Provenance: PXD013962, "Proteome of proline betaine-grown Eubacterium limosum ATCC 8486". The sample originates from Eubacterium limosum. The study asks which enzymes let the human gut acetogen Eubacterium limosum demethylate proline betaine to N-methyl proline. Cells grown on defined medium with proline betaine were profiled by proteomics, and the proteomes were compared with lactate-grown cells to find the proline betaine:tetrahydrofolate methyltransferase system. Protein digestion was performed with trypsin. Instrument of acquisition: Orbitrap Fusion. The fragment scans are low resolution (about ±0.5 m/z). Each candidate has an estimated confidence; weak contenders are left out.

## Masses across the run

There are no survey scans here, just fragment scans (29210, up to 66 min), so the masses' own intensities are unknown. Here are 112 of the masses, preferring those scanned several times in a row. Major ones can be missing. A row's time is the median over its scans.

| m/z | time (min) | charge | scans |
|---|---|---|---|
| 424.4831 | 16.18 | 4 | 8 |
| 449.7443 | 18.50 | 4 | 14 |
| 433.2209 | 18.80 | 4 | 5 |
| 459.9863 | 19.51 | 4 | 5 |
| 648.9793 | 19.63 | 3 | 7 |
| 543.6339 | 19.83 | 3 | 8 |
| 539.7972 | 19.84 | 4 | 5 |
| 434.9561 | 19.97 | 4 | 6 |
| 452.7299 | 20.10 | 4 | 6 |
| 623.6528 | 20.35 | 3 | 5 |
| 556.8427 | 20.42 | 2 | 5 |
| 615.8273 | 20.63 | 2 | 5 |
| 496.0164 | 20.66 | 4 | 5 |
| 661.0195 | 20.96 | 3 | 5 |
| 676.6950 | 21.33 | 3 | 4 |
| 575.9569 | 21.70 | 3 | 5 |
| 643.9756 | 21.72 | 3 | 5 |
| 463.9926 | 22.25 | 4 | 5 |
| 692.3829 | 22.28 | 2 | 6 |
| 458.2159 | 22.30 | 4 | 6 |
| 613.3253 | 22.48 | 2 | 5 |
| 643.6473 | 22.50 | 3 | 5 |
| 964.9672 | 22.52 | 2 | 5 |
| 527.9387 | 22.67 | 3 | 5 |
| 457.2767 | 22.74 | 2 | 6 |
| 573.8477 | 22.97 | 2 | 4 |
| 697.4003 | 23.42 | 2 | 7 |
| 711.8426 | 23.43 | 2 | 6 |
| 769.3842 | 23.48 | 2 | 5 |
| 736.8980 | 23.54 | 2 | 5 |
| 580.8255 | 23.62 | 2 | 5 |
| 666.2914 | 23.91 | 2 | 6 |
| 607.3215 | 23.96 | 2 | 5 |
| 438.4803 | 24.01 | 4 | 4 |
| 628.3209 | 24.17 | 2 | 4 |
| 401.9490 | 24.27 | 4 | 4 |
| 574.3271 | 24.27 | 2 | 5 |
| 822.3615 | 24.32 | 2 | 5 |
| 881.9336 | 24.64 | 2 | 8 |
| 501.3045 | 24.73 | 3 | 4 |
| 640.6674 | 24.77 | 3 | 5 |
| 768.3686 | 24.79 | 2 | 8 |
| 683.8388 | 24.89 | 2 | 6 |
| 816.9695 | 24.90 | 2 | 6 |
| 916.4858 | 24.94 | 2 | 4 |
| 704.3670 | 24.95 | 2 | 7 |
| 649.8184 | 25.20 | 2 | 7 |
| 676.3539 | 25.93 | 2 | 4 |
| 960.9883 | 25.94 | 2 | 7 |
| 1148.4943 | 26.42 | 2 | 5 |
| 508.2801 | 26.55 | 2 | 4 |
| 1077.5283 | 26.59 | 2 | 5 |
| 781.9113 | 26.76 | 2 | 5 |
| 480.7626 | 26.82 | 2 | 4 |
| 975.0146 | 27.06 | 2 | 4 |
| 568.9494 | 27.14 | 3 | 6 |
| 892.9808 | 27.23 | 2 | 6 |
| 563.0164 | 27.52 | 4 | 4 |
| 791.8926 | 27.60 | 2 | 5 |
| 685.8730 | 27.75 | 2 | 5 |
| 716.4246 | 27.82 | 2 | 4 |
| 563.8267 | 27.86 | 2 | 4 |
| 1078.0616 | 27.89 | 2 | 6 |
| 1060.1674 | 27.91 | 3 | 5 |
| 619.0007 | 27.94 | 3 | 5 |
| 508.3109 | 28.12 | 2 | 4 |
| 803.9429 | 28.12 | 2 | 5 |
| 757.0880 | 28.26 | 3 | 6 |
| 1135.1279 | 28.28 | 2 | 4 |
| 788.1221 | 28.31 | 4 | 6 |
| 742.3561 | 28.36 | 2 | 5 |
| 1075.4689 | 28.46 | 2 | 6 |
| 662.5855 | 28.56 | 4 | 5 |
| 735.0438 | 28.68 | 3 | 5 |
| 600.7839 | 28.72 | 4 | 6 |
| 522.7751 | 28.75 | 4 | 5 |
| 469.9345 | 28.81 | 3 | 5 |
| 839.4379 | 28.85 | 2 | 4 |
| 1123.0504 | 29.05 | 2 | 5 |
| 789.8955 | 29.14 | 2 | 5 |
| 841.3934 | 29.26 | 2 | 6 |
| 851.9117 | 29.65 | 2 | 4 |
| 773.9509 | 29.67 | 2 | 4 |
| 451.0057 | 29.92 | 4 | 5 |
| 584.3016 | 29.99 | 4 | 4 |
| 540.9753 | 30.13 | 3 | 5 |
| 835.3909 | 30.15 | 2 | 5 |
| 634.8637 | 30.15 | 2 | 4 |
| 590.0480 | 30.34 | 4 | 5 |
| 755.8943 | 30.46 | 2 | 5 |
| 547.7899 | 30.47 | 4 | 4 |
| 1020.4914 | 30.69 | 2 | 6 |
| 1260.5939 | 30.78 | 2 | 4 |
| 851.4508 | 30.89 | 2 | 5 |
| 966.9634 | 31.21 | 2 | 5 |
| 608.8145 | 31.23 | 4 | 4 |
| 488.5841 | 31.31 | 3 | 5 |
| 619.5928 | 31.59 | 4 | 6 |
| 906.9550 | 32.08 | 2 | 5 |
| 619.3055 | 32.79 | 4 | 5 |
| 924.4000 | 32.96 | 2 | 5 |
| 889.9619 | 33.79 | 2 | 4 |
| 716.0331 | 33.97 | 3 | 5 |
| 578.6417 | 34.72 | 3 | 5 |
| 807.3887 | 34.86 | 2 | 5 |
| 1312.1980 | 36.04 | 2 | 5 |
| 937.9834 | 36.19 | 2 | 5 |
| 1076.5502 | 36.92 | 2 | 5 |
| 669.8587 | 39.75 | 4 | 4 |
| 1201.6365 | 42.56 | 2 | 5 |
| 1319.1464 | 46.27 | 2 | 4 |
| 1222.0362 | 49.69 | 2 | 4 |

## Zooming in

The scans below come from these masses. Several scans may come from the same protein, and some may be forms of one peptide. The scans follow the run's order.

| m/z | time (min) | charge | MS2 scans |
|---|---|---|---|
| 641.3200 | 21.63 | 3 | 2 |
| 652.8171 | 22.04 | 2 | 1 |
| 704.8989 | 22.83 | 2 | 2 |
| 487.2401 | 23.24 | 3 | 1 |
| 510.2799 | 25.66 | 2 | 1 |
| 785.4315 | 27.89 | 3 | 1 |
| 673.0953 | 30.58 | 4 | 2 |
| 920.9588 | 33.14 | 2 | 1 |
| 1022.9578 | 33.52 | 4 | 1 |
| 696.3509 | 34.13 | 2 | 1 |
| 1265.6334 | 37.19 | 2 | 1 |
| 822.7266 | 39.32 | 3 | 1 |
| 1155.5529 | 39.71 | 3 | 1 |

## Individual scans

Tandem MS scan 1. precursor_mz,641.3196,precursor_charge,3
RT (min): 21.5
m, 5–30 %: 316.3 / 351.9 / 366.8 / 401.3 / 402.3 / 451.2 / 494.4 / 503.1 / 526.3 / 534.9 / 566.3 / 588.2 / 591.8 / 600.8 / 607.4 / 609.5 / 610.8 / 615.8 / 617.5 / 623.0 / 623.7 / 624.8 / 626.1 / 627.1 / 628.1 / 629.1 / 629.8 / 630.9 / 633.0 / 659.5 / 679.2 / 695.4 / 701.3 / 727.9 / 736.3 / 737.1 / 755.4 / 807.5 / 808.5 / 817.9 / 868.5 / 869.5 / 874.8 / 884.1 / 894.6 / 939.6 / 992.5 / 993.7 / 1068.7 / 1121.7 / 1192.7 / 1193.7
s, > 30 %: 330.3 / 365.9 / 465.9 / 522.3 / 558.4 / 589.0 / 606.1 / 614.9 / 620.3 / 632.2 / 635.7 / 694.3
Labelled peaks: 451.2: y3 +YLR | 566.3: y4 +D | 694.3: y5 +Q | 807.5: y6 +L | 992.5: y8 +GQ | 1121.7: y9 +E | 1192.7: y10 +A | 632.2: y11^2 +A | 701.3: y12^2 +H | 522.3: b4 | 659.5: b5 +H | 330.3: b5^2 | 365.9: b6^2 +A | 401.3: b7^2 +A | 465.9: b8^2 +E | 494.4: b9^2 +G | 558.4: b10^2 +Q | 614.9: b11^2 +L | 679.2: b12^2 +Q | 736.3: b13^2 +D | 817.9: b14^2 +Y | 635.7: p-H2O^3 | 695.4: y5 isotope | 808.5: y6 isotope | 993.7: y8 isotope | 1193.7: y10 isotope
Interpretation: RPMHHAAEGQLQDYLR (confidence 0.99)
From: Putative nitroreductase TM1586 domain-containing protein (B2M23_08865, A0AAC9QTR5)

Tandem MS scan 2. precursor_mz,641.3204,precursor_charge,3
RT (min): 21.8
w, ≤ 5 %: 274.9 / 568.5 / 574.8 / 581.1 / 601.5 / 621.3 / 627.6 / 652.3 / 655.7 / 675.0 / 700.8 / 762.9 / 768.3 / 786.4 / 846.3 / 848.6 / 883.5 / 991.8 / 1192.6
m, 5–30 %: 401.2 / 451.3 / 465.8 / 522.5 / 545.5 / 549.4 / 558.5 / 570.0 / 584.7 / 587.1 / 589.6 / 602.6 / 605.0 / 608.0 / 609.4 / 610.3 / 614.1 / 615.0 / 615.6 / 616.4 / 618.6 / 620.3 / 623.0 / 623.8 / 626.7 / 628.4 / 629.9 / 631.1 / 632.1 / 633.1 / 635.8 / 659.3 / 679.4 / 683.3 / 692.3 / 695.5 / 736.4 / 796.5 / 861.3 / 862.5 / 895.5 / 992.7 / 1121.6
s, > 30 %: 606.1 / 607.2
Same precursor as scan 1 and at about the same time. The peaks in common include that scan's b11^2, b13^2, y3, y8, y9, y10, y11^2 and y12^2.
Labelled peaks: 451.3: y3 +YLR | 992.7: y8 | 1121.6: y9 +E | 1192.6: y10 +A | 632.1: y11^2 +A | 700.8: y12^2 +H | 883.5: y15^2 +PMH | 659.3: b5 | 401.2: b7^2 +AA | 465.8: b8^2 +E | 558.5: b10^2 +GQ | 615.0: b11^2 +L | 736.4: b13^2 +QD | 606.1: b11-H2O^2
Interpretation: RPMHHAAEGQLQDYLR (confidence 0.99)
From: Putative nitroreductase TM1586 domain-containing protein (B2M23_08865, A0AAC9QTR5)

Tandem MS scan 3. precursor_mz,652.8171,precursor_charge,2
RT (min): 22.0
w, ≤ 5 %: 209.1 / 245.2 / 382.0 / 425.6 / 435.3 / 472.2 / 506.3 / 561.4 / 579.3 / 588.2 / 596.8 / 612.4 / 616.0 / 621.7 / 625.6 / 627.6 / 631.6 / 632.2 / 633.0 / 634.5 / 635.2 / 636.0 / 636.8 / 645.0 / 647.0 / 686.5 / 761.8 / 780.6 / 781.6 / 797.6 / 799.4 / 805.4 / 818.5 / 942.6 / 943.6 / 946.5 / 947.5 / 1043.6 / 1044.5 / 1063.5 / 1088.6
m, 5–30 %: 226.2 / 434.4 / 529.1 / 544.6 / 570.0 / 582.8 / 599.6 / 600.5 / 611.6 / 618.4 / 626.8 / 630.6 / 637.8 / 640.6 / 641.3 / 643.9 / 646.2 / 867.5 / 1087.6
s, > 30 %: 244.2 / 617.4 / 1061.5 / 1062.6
Labelled peaks: 244.2: y2 +PK | 506.3: y4 +FD | 805.4: y7 +GEI | 942.6: y8 +H | 686.5: b6 | 799.4: b7 +I | 946.5: b8 +F | 1061.5: b9 +D | 226.2: y2-H2O | 1043.6: b9-H2O | 472.2: a4 | 643.9: p-H2O^2 | 943.6: y8 isotope | 947.5: b8 isotope | 1062.6: b9 isotope
Interpretation: FTNHGEIFDPK (confidence 0.99)
From: Chorismate mutase (B2M23_00305, A0AAC9QQX5)

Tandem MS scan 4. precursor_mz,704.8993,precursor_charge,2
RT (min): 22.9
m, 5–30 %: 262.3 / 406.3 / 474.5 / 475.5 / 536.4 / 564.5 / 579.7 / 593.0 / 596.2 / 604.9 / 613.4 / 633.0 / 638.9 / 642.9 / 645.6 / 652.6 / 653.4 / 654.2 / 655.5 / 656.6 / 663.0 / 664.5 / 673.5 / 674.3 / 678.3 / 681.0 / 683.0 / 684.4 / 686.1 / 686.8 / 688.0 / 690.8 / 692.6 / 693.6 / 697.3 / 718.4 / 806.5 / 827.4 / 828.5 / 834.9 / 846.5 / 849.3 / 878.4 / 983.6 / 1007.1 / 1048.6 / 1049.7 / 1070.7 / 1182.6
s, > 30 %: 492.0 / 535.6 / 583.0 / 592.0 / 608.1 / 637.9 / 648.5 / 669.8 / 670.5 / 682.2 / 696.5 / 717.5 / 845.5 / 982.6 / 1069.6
Labelled peaks: 262.3: y2 +SR | 474.5: y4 +IV | 717.5: y6 +NE | 845.5: y7 +Q | 982.6: y8 +H | 492.0: y8^2 | 1069.6: y9 +S | 535.6: y9^2 | 1182.6: y10 +L | 592.0: y10^2 | 648.5: y11^2 +L | 564.5: b5 | 692.6: b6 +Q | 806.5: b7 +N | 1048.6: b9 +EI | 828.5: y7-NH3 | 664.5: a6 | 718.4: y6 isotope | 846.5: y7 isotope | 983.6: y8 isotope | 1049.7: b9 isotope | 1070.7: y9 isotope
Interpretation: LLLSHQNEIVSR (confidence 0.99)
From: Stage 0 sporulation protein A homolog (B2M23_09005, A0AAC9QU65)

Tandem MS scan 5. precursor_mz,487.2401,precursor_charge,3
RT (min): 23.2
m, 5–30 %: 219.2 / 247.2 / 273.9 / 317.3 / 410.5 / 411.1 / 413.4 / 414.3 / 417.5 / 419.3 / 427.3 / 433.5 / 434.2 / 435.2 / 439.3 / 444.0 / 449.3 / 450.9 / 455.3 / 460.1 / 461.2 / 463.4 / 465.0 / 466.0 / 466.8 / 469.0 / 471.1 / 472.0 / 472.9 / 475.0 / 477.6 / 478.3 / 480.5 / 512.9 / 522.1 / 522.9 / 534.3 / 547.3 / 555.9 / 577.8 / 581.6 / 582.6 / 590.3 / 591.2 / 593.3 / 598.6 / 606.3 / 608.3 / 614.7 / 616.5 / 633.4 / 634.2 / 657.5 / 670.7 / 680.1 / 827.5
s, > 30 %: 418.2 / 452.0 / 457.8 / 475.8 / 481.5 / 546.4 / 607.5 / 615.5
Labelled peaks: 418.2: y3 +GWR | 546.4: y5 +GA | 273.9: y5^2 | 633.4: y6 +S | 317.3: y6^2 | 607.5: y11^2 | 247.2: b2 +FV | 827.5: b7 | 414.3: b7^2 | 457.8: b8^2 +S | 522.1: b10^2 +GA | 219.2: a2 | 481.5: p-H2O^3 | 419.3: y3 isotope | 547.3: y5 isotope | 634.2: y6 isotope
Interpretation: FVSHLNESGAGWR (confidence 0.90)
From: DUF6144 family protein (PTZ04_00795, A0ABT5UIQ4)

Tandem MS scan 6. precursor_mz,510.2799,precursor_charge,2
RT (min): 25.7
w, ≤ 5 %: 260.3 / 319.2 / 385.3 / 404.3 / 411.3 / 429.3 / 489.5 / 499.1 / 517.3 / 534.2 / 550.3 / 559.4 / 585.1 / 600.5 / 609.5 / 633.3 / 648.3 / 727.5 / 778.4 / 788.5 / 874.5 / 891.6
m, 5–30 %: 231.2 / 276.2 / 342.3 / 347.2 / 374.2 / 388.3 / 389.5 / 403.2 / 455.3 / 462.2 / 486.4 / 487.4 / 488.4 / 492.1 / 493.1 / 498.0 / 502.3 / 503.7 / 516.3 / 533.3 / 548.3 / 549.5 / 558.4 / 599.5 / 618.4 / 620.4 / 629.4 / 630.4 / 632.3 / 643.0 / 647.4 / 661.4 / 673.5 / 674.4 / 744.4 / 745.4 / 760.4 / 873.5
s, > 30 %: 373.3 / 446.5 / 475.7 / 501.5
Labelled peaks: 260.3: y2 +LK | 388.3: y3 +Q | 487.4: y4 +V | 558.4: y5 +A | 673.5: y6 +D | 744.4: y7 +A | 891.6: y8 +F | 446.5: y8^2 | 276.2: b3 +GAF | 347.2: b4 +A | 462.2: b5 +D | 533.3: b6 +A | 632.3: b7 +V | 760.4: b8 +Q | 727.5: y7-NH3 | 319.2: a4 | 501.5: p-H2O^2 | 559.4: y5 isotope | 633.3: b7 isotope | 674.4: y6 isotope
Interpretation: GAFADAVQLK (confidence 0.99)
From: Putative nitroreductase TM1586 domain-containing protein (B2M23_08865, A0AAC9QTR5)

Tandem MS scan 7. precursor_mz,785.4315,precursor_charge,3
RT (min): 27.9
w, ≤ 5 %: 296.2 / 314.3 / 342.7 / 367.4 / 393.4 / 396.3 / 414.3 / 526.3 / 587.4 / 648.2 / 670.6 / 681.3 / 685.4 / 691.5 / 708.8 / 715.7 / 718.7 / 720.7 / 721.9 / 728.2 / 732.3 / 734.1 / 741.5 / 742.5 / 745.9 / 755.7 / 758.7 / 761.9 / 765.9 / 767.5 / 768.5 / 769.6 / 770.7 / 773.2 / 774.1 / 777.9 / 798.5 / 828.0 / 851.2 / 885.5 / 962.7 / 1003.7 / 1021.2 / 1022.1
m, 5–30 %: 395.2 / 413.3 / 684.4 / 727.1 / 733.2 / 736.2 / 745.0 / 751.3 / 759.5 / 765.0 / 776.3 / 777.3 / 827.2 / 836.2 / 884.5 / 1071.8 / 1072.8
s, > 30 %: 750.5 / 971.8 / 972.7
Labelled peaks: 684.4: y7 | 884.5: y9 +VT | 971.8: y19^2 | 1021.2: y20^2 +V | 1071.8: y21^2 +T | 413.3: b4 | 736.2: b14^2 | 836.2: b16^2 +VT | 767.5: y8-H2O | 768.5: y8-NH3 | 296.2: b3-H2O | 395.2: b4-H2O | 727.1: b14-H2O^2 | 777.3: b15-NH3^2 | 827.2: b16-H2O^2 | 396.3: b4-H2O isotope | 414.3: b4 isotope | 685.4: y7 isotope | 885.5: y9 isotope
Interpretation: VLTVPSGYRPEASIVTPGAQGVR (confidence 0.90)
From: Uncharacterized protein (B2M23_20760, A0AAC9QXD4)

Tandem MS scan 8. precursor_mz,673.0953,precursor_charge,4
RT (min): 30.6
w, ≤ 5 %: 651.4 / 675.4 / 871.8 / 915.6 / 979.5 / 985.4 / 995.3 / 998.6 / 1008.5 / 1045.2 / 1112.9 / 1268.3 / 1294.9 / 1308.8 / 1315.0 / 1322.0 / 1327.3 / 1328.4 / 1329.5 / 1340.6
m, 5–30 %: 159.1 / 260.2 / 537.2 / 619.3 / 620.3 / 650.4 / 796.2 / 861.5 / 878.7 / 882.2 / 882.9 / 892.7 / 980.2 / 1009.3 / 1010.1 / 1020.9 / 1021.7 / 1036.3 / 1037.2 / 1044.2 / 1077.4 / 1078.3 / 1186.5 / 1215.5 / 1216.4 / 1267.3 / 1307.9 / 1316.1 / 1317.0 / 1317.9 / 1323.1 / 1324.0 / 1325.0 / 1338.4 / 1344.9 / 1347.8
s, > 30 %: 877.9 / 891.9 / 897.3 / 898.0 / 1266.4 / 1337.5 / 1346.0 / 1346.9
Labelled peaks: no ion series assigned
Interpretation: not identified

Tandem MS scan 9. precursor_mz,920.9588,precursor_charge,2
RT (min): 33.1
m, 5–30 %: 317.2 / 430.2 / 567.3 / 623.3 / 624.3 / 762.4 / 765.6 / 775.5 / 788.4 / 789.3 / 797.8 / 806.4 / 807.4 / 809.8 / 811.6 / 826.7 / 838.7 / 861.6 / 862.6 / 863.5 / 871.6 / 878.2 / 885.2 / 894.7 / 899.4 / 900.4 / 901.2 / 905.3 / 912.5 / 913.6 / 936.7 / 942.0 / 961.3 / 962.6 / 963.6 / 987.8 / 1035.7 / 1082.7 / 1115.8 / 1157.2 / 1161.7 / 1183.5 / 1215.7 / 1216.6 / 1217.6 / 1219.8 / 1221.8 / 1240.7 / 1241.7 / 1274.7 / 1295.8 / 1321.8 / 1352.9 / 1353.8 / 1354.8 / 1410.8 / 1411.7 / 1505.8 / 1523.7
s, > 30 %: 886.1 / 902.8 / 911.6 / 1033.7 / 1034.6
Labelled peaks: 623.3: y6 | 1082.7: y9 +C(+57.02)WI | 1183.5: y10 +T | 1240.7: y11 +G | 1353.8: y12 +L | 1410.8: y13 +G | 1523.7: y14 +L | 826.7: y15^2 +Q | 317.2: b3 +STQ | 430.2: b4 +L | 1217.6: b11 | 1274.7: b12 +G | 911.6: p-H2O^2 | 1241.7: y11 isotope | 1354.8: y12 isotope
Interpretation: STQLGLGTC(+57.02)WIGGTFNK selected as M+1 (confidence 0.99)
From: Putative nitroreductase TM1586 domain-containing protein (B2M23_08865, A0AAC9QTR5)

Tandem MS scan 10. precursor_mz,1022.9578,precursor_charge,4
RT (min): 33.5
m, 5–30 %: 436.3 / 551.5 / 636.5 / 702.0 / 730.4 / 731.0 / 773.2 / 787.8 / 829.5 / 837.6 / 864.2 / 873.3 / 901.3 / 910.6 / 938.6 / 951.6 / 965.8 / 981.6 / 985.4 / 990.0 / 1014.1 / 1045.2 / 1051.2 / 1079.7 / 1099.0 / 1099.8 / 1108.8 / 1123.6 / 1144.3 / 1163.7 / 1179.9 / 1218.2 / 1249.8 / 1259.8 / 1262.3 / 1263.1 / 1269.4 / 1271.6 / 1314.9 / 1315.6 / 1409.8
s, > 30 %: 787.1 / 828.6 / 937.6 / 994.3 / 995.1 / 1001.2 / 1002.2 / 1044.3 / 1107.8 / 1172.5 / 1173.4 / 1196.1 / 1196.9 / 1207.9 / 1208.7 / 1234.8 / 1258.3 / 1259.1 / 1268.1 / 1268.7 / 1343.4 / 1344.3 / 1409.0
Labelled peaks: no ion series assigned
Interpretation: no confident match

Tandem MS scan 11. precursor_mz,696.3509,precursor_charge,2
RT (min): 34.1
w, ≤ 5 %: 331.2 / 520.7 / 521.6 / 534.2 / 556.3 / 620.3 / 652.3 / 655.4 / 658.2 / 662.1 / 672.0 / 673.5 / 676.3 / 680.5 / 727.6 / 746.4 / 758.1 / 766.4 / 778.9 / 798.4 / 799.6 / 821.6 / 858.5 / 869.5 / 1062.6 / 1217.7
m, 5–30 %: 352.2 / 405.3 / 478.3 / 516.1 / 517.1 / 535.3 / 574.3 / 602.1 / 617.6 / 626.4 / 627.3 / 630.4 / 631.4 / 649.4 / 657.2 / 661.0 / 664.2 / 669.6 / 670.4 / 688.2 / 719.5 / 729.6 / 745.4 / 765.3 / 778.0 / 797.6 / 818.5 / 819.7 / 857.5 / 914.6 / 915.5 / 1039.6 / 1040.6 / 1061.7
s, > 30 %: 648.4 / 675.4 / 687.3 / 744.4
Labelled peaks: 405.3: y3 +MVR | 534.2: y4 +E | 744.4: y6 +PL | 857.5: y7 +L | 914.6: y8 +G | 1061.7: y9 +F | 331.2: b4 | 478.3: b5 +F | 535.3: b6 +G | 648.4: b7 +L | 745.4: b8 +P | 1217.7: b12 | 620.3: a7 | 630.4: b7-H2O or y5-NH3 | 687.3: p-H2O^2 | 649.4: b7 isotope | 746.4: b8 isotope | 915.5: y8 isotope | 1062.6: y9 isotope
Interpretation: SAGDFGLPLEMVR (confidence 0.70); alternatively SAGDFGIPLEMVR (confidence 0.30)
The I/L forms fit the peaks equally well.
From: Putative nitroreductase TM1586 domain-containing protein (B2M23_08865, A0AAC9QTR5)

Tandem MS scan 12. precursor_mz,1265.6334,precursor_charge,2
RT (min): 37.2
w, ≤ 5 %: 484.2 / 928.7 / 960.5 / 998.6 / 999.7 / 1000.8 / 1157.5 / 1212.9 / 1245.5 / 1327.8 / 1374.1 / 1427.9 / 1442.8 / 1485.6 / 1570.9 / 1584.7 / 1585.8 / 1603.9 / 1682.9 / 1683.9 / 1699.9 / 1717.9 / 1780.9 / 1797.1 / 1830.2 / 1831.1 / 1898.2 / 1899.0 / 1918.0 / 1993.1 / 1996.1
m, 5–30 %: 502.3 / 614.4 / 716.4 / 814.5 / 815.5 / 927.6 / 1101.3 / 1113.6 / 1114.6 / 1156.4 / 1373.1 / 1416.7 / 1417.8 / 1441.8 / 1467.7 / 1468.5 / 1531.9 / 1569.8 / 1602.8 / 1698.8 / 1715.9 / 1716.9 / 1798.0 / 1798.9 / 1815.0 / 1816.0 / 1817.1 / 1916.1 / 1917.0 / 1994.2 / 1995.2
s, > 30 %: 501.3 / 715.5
Labelled peaks: no ion series assigned
Interpretation: no peptide assigned

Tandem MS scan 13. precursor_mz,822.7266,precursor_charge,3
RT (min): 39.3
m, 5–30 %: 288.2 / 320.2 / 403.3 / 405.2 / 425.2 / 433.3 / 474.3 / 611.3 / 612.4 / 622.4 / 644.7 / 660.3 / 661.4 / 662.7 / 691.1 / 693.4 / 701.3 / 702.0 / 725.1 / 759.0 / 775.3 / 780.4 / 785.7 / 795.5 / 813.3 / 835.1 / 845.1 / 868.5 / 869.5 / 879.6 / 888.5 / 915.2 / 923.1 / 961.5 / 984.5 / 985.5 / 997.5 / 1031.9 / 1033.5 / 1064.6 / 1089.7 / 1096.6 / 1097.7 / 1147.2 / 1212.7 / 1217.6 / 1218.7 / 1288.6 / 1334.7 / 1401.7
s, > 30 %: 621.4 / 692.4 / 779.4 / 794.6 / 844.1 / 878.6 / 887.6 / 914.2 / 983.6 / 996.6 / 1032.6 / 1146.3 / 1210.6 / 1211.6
Labelled peaks: 288.2: y2 +IR | 403.3: y3 +D | 474.3: y4 +A | 621.4: y5 +F | 692.4: y6 +A | 779.4: y7 +S | 878.6: y8 +V | 1064.6: y10 +DA | 660.3: y13^2 +AAL | 961.5: b9 | 1217.6: b12 +GQA | 1288.6: b13 +A | 644.7: b13^2 | 1401.7: b14 +L | 701.3: b14^2 | 759.0: b15^2 +D | 794.6: b16^2 +A | 844.1: b17^2 +V | 887.6: b18^2 +S | 923.1: b19^2 +A | 996.6: b20^2 +F | 1031.9: b21^2 +A | 1089.7: b22^2 +D | 1146.3: b23^2 +I | 835.1: b17-H2O^2 | 914.2: b19-H2O^2 | 622.4: y5 isotope | 693.4: y6 isotope | 780.4: y7 isotope | 879.6: y8 isotope | 1218.7: b12 isotope
Interpretation: LDISC(+57.02)DGAEGQAALDAVSAFADIR selected as M+1 (confidence 0.90)
From: Uncharacterized protein (B2M23_09160, A0AAC9QU81)

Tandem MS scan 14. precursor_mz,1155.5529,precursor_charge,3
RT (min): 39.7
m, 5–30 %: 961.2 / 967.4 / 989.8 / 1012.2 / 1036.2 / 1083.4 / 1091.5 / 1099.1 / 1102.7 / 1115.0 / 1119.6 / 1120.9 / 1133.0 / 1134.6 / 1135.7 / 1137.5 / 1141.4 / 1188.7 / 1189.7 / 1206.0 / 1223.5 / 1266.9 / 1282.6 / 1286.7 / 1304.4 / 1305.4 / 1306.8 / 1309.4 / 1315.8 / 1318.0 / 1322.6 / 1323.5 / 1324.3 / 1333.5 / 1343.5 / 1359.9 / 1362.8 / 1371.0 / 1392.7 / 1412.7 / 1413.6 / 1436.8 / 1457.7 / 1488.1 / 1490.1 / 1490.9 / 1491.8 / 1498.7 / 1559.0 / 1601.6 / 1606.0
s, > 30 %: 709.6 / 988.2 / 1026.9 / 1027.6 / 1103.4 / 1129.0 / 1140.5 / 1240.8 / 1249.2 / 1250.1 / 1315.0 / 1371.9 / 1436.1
Labelled peaks: 1091.5: y9 | 1188.7: y10 +P | 709.6: y12^2 +TK | 1026.9: y18^2 | 1083.4: y19^2 +L | 1140.5: y20^2 +N | 1206.0: y21^2 +M | 1249.2: y22^2 +S | 1315.0: y23^2 +M | 1436.1: y25^2 +EL | 1412.7: b12 | 967.4: b8 or b17^2 | 1189.7: y10 isotope | 1413.6: b12 isotope
Interpretation: DSEFDELMSMNLGADDYITKPYNTQILLAR selected as M+1 (confidence 0.80); alternatively DSEFDELMSMNLGADDYITKPYN(+0.98)TQILLAR (confidence 0.05); alternatively something else (confidence 0.15)
The 1 Da shift has two readings: isotope or deamidation.
From: Stage 0 sporulation protein A homolog (B2M23_09005, A0AAC9QU65)

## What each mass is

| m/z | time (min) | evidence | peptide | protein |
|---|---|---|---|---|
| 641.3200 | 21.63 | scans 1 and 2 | RPMHHAAEGQLQDYLR | Putative nitroreductase TM1586 domain-containing protein (A0AAC9QTR5) |
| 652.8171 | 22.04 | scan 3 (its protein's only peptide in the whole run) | FTNHGEIFDPK | Chorismate mutase (A0AAC9QQX5) (rests on one peptide) |
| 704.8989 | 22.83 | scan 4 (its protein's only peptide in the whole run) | LLLSHQNEIVSR | Stage 0 sporulation protein A homolog (A0AAC9QU65) (rests on one peptide) |
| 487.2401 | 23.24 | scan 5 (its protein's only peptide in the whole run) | FVSHLNESGAGWR | DUF6144 family protein (A0ABT5UIQ4) (rests on one peptide) |
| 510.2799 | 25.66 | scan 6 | GAFADAVQLK | Putative nitroreductase TM1586 domain-containing protein (A0AAC9QTR5) |
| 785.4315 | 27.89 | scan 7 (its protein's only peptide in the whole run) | VLTVPSGYRPEASIVTPGAQGVR | Uncharacterized protein (A0AAC9QXD4) (rests on one peptide) |
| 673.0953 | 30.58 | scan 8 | unknown | - |
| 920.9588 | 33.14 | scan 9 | STQLGLGTC(+57.02)WIGGTFNK selected as M+1 | Putative nitroreductase TM1586 domain-containing protein (A0AAC9QTR5) |
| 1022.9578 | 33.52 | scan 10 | unknown | - |
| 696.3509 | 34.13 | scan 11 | SAGDFGLPLEMVR (I or L uncertain) | Putative nitroreductase TM1586 domain-containing protein (A0AAC9QTR5) |
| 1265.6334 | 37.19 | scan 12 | unknown | - |
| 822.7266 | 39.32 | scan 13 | LDISC(+57.02)DGAEGQAALDAVSAFADIR selected as M+1 | Uncharacterized protein (A0AAC9QU81) |
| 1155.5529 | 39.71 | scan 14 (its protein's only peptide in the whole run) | DSEFDELMSMNLGADDYITKPYNTQILLAR selected as M+1 (uncertain) | Stage 0 sporulation protein A homolog (A0AAC9QU65) (rests on one peptide) |

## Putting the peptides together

- Scans 1, 2, 6, 9 and 11: 4 peptides of Putative nitroreductase TM1586 domain-containing protein (B2M23_08865, A0AAC9QTR5). These scans cover residues 24-39, 103-129 and 183-195 of its 275 residues.
- Scans 4 and 14: 2 peptides of Stage 0 sporulation protein A homolog (B2M23_09005, A0AAC9QU65). These scans cover residues 81-110 and 160-171 of its 220 residues.